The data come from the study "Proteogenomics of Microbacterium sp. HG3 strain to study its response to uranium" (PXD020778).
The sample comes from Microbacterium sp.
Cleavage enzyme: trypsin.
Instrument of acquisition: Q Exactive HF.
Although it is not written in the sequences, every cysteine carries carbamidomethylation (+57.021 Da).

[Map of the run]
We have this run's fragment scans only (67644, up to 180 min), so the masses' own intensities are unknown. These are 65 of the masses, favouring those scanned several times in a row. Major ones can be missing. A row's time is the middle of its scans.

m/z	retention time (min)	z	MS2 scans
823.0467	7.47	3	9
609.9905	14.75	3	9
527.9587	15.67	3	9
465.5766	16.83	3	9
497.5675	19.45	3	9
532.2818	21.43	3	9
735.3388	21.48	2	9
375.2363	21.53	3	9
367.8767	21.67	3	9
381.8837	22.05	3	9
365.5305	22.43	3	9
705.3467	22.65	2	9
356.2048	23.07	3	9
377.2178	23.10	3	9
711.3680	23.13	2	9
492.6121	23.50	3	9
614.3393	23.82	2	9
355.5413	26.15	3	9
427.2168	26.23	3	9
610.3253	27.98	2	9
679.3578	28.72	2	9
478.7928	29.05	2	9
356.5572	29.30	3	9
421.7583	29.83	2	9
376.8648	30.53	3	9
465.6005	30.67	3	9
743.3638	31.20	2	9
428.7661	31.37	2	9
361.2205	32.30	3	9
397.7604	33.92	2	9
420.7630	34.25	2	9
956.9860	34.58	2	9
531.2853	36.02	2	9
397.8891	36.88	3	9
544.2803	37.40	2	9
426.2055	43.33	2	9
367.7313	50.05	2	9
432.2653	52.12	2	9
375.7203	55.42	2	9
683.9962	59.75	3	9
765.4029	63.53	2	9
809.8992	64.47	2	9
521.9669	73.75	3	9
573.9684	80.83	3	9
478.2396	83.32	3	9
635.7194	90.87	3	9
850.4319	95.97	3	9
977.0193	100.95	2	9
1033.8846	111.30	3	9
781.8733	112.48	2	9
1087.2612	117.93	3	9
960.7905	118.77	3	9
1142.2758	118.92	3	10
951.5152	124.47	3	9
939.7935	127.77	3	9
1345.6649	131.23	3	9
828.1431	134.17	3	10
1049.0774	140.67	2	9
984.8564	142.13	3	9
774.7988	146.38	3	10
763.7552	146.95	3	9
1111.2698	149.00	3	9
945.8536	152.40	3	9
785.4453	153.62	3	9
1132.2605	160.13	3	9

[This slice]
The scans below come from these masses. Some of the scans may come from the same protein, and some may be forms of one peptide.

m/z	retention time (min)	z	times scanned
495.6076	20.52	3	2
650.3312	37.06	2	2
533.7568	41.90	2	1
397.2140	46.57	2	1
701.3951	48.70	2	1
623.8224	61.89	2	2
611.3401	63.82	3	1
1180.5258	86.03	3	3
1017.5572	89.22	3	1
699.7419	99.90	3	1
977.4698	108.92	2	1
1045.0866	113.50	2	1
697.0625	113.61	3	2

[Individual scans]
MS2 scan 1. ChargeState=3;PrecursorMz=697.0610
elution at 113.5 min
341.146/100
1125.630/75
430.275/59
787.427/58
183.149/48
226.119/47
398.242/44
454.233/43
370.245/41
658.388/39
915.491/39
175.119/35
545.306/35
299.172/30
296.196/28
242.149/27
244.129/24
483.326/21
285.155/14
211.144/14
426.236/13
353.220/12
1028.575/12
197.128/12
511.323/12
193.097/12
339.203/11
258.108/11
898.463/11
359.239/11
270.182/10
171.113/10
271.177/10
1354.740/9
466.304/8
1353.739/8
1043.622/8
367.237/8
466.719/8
Match: GALGVLPQDLPLQELDAAIR
Probability correct: 99%
Runners-up: n/a
Fragment assignments: 175.119: y1; 359.239: y3; 430.275: y4; 545.306: y5; 658.388: y6; 787.427: y7; 915.491: y8; 1028.575: y9; 1125.630: y10; 1353.739: y12; 242.149: b3; 299.172: b4; 398.242: b5; 511.323: b6; 271.177: y2-NH3; 898.463: y8-NH3; 370.245: a5; 483.326: a6; 171.113: int(LG); 183.149: int(LP-CO); 211.144: int(LP); 226.119: int(PQ); 258.108: int(QE); 270.182: int(LGV); 339.203: int(LPQ); 341.146: int(PQD); 367.237: int(GVLP); 454.233: int(LPQD); 1354.740: y12 13C

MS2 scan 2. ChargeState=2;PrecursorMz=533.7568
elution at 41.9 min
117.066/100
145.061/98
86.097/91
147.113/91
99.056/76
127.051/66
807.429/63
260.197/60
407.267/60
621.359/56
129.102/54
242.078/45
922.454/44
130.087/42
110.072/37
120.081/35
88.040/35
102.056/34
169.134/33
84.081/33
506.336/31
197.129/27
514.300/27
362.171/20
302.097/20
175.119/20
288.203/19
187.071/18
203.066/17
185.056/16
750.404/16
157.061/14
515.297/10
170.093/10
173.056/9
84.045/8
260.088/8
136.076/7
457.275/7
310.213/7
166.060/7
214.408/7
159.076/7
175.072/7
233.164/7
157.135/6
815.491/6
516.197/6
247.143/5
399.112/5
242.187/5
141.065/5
Match: GSDGEDVFLK
Probability correct: 99%
Runners-up: n/a
Fragment assignments: 147.113: y1; 260.197: y2; 407.267: y3; 506.336: y4; 621.359: y5; 750.404: y6; 807.429: y7; 922.454: y8; 145.061: b2; 260.088: b3; 129.102: y1-H2O; 130.087: y1-NH3; 242.187: y2-H2O; 127.051: b2-H2O; 242.078: b3-H2O; 117.066: a2; 159.076: int(GE-CO); 173.056: int(DG); 175.072: int(SD-CO); 185.056: int(SD-H2O); 187.071: int(GE); 203.066: int(SD); 247.143: int(VF); 302.097: int(DGE); 362.171: int(DVF); 84.045: immonium E-H2O; 84.081: immonium K-NH3; 86.097: immonium L/I; 88.040: immonium D; 102.056: immonium E; 120.081: immonium F

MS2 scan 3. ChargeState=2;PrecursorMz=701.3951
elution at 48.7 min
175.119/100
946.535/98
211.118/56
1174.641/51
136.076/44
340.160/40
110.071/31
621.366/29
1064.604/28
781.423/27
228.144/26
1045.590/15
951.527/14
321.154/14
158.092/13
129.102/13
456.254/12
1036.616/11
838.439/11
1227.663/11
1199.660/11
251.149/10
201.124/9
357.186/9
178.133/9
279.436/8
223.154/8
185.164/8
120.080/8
Match: AREVPVEGLLYR
Probability correct: 99%
Runners-up: n/a
Fragment assignments: 175.119: y1; 621.366: y5; 946.535: y8; 1045.590: y9; 1174.641: y10; 228.144: b2; 357.186: b3; 456.254: b4; 781.423: b7; 838.439: b8; 951.527: b9; 1064.604: b10; 1227.663: b11; 158.092: y1-NH3; 321.154: y2-NH3; 211.118: b2-NH3; 340.160: b3-NH3; 1036.616: a10; 136.076: immonium Y

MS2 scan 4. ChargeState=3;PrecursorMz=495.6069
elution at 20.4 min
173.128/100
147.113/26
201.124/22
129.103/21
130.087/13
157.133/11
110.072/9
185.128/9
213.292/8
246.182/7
Match: SILAAPREQDSAVK
Probability correct: 60%
Runners-up: n/a
Fragment assignments: 147.113: y1; 246.182: y2; 201.124: b2; 129.103: y1-H2O; 130.087: y1-NH3; 173.128: a2; 157.133: int(LA-CO); 185.128: int(LA)

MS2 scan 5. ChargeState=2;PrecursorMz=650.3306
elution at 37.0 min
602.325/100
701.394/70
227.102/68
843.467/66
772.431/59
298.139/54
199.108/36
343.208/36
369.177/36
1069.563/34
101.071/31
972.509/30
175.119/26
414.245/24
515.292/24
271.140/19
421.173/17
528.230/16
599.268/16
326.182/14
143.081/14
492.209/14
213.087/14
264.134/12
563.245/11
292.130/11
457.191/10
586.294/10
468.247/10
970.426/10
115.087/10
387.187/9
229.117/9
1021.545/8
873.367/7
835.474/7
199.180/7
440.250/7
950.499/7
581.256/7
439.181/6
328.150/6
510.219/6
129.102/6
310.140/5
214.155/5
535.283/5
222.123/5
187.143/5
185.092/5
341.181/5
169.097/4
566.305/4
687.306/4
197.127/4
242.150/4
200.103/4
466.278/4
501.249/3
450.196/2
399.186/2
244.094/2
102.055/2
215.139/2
Match: [Acetyl]-STPEAAVSTAPAR
Probability correct: 99%
Runners-up: n/a
Fragment assignments: 175.119: y1; 343.208: y3; 414.245: y4; 515.292: y5; 602.325: y6; 701.394: y7; 772.431: y8; 843.467: y9; 972.509: y10; 1069.563: y11; 535.283: y11^2; 328.150: b3; 457.191: b4; 528.230: b5; 599.268: b6; 326.182: y3-NH3; 213.087: b2-H2O; 310.140: b3-H2O; 439.181: b4-H2O; 510.219: b5-H2O; 581.256: b6-H2O; 102.055: a1; 169.097: int(AP); 199.108: int(TP); 227.102: int(PE); 242.150: int(AAV); 298.139: int(PEA); 341.181: int(TAPA); 369.177: int(PEAA); 399.186: int(TPEA); 468.247: int(PEAAV)
Probably mixed in: AAQLITSNEADQQLYKR, 3+, precursor 650.34. Ions: 143.081: b2; 271.140: b3; 466.278: y3; 835.474: y6; 950.499: y7; 1021.545: y8

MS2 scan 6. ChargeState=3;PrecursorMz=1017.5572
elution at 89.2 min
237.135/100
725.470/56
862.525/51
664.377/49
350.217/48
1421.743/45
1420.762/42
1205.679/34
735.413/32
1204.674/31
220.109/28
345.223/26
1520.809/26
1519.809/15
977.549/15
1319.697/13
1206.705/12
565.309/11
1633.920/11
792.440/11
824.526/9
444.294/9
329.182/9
Match: VHLTNVAGPGEIDLLVTDGAVDHPALVGLR with an M+2 precursor
Probability correct: 99%
Runners-up: n/a
Fragment assignments: 345.223: y3; 444.294: y4; 725.470: y7; 862.525: y8; 977.549: y9; 1204.674: y12; 1319.697: y13; 1420.762: y14; 1519.809: y15; 237.135: b2; 350.217: b3; 565.309: b5; 664.377: b6; 735.413: b7; 792.440: b8; 329.182: int(LTN); 1205.679: y12 13C; 1520.809: y15 13C

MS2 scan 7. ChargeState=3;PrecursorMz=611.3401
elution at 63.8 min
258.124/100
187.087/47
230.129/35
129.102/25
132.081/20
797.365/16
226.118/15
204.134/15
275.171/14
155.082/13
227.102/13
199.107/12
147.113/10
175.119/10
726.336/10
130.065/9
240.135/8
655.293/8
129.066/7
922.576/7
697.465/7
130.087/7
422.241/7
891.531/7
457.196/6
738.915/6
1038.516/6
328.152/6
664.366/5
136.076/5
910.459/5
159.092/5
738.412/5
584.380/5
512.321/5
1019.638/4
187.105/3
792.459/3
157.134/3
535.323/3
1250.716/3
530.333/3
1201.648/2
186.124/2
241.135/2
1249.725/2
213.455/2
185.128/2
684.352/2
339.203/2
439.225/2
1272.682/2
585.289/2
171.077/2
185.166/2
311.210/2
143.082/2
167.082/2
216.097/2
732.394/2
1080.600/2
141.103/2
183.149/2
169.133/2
Match: AWVPETEKVKELFAGK
Probability correct: 99%
Runners-up: n/a
Fragment assignments: 147.113: y1; 204.134: y2; 275.171: y3; 422.241: y4; 535.323: y5; 664.366: y6; 792.459: y7; 891.531: y8; 1019.638: y9; 1249.725: y11; 738.412: y13^2; 258.124: b2; 129.102: y1-H2O; 130.087: y1-NH3; 186.124: y2-H2O; 187.105: y2-NH3; 230.129: a2; 129.066: int(AG); 199.107: int(PE-CO); 227.102: int(PE); 328.152: int(PET); 457.196: int(PETE); 585.289: int(PETEK); 159.092: immonium W; 738.915: y13^2 13C
Probably mixed in: KVSVIGLPGALAASEYEK, 3+, precursor 611.34. Ions: 584.380: b6; 655.293: y5; 697.465: b7; 726.336: y6; 797.365: y7; 922.576: b10; 1038.516: y10

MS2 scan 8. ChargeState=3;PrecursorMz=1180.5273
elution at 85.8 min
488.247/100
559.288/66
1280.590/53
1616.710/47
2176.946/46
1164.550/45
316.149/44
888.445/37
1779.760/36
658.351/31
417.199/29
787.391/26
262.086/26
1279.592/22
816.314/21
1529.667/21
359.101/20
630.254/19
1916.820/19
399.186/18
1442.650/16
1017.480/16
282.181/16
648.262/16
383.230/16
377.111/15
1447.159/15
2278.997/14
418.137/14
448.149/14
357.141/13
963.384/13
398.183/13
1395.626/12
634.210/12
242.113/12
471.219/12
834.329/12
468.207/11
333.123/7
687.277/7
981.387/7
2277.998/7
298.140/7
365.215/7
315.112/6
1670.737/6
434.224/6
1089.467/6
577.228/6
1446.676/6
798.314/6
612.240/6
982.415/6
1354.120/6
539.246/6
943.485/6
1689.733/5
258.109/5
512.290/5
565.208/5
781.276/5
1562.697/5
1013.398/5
Match: TVDTCAGEFPALTPYHYSSYDFETEVAPSER
Probability correct: 99%
Runners-up: n/a
Fragment assignments: 488.247: y4; 559.288: y5; 658.351: y6; 787.391: y7; 888.445: y8; 1017.480: y9; 1164.550: y10; 1279.592: y11; 1442.650: y12; 1529.667: y13; 1616.710: y14; 1779.760: y15; 1916.820: y16; 2176.946: y18; 2277.998: y19; 1446.676: y25^2; 316.149: b3; 417.199: b4; 577.228: b5; 648.262: b6; 834.329: b8; 981.387: b9; 471.219: y4-NH3; 298.140: b3-H2O; 399.186: b4-H2O; 630.254: b6-H2O; 687.277: b7-H2O; 816.314: b8-H2O; 963.384: b9-H2O; 258.109: int(AGE); 262.086: int(TC); 282.181: int(PAL); 315.112: int(TCA-H2O); 333.123: int(TCA); 359.101: int(DTC-H2O); 377.111: int(DTC); 383.230: int(PALT); 398.183: int(PYH); 418.137: int(CAGE); 448.149: int(DTCA); 2278.997: y19 13C

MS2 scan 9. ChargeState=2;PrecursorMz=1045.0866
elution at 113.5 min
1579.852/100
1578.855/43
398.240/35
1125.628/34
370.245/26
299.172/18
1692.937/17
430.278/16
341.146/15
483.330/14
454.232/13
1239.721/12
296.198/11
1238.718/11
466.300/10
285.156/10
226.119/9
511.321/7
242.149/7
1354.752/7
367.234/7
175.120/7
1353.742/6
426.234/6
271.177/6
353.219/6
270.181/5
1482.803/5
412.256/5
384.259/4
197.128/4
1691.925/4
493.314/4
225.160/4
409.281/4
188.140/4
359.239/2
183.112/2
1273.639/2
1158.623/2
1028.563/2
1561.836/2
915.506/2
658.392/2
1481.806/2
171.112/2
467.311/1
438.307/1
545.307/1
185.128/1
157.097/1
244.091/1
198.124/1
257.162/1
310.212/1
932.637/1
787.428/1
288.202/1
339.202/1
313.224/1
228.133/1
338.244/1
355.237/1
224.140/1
The same neutral mass as scan 1, at another charge and at about the same time. Recurring here: that scan's y4, y5, y6, y7, y8, y9, y10 and y12.
Match: GALGVLPQDLPLQELDAAIR
Probability correct: 99%
Runners-up: n/a
Fragment assignments: 175.120: y1; 288.202: y2; 359.239: y3; 430.278: y4; 545.307: y5; 658.392: y6; 787.428: y7; 915.506: y8; 1028.563: y9; 1125.628: y10; 1238.718: y11; 1353.742: y12; 1481.806: y13; 1578.855: y14; 1691.925: y15; 242.149: b3; 299.172: b4; 398.240: b5; 511.321: b6; 271.177: y2-NH3; 1561.836: y14-NH3; 224.140: b3-H2O; 493.314: b6-H2O; 370.245: a5; 483.330: a6; 270.181: int(LGV); 310.212: int(VLP); 339.202: int(LPQ); 341.146: int(PQD); 367.234: int(GVLP); 454.232: int(LPQD); 1239.721: y11 13C; 1354.752: y12 13C

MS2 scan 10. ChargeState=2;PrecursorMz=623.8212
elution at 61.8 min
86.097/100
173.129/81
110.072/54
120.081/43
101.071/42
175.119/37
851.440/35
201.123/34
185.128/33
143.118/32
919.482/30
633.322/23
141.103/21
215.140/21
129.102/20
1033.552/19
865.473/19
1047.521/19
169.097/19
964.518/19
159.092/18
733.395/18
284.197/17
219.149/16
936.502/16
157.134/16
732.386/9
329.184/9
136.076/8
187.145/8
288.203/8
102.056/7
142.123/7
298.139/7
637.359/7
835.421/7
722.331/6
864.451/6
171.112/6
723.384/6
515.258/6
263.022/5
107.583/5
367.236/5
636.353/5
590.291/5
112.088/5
Match: TVQWVTDELR
Probability correct: 90%
Runners-up: n/a
Fragment assignments: 175.119: y1; 288.203: y2; 633.322: y5; 732.386: y6; 201.123: b2; 329.184: b3; 515.258: b4; 173.129: a2; 86.097: immonium L/I; 101.071: immonium Q; 102.056: immonium E; 112.088: immonium R-NH3; 159.092: immonium W

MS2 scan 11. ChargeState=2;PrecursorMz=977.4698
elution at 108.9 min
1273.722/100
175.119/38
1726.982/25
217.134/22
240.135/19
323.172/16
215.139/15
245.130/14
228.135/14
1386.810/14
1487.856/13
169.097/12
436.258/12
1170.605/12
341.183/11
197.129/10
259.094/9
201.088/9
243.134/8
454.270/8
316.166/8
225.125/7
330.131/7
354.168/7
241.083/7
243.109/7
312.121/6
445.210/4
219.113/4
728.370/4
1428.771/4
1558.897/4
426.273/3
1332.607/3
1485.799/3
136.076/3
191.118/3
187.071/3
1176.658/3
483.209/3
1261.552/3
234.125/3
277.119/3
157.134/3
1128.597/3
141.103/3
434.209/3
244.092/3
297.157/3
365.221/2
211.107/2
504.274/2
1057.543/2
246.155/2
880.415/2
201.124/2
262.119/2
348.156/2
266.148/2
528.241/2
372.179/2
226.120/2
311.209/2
Match: no reliable match

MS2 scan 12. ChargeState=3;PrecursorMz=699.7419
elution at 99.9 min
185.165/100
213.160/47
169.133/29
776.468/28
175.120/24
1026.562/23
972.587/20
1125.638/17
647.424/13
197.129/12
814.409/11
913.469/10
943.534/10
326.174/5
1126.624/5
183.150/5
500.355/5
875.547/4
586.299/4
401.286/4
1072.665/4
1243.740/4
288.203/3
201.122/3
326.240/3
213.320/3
Match: LVLDSIGRGDVPVEFVLIR
Probability correct: 99%
Runners-up: n/a
Fragment assignments: 175.120: y1; 288.203: y2; 401.286: y3; 500.355: y4; 647.424: y5; 776.468: y6; 875.547: y7; 972.587: y8; 213.160: b2; 326.240: b3; 1026.562: b10; 1125.638: b11; 185.165: a2; 169.133: int(VP-CO); 197.129: int(VP); 201.122: int(SI); 326.174: int(PVE)

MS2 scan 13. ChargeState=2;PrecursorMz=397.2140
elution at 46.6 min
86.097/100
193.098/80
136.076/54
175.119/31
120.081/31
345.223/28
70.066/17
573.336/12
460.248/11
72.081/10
Match: GYLDGLR
Probability correct: 99%
Runners-up: n/a
Fragment assignments: 175.119: y1; 345.223: y3; 460.248: y4; 573.336: y5; 193.098: a2; 86.097: immonium L/I; 136.076: immonium Y

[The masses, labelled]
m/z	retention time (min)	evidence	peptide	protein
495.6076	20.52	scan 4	SILAAPREQDSAVK (uncertain)	-
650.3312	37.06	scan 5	[Acetyl]-STPEAAVSTAPAR	Amidinotransferase (A0A4Y4BAQ2)
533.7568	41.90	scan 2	GSDGEDVFLK	-
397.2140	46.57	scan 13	GYLDGLR	LacI family transcriptional regulator (A0ACD4B3M6)
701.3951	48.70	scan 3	AREVPVEGLLYR	-
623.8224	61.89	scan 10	TVQWVTDELR	-
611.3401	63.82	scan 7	AWVPETEKVKELFAGK	-
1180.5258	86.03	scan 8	TVDTCAGEFPALTPYHYSSYDFETEVAPSER	-
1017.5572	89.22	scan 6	VHLTNVAGPGEIDLLVTDGAVDHPALVGLR with an M+2 precursor	-
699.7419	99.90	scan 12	LVLDSIGRGDVPVEFVLIR	Thioredoxin family protein (A0A2T7VQR2)
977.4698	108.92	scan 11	unassigned	-
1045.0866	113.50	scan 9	GALGVLPQDLPLQELDAAIR	-
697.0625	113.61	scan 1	GALGVLPQDLPLQELDAAIR	-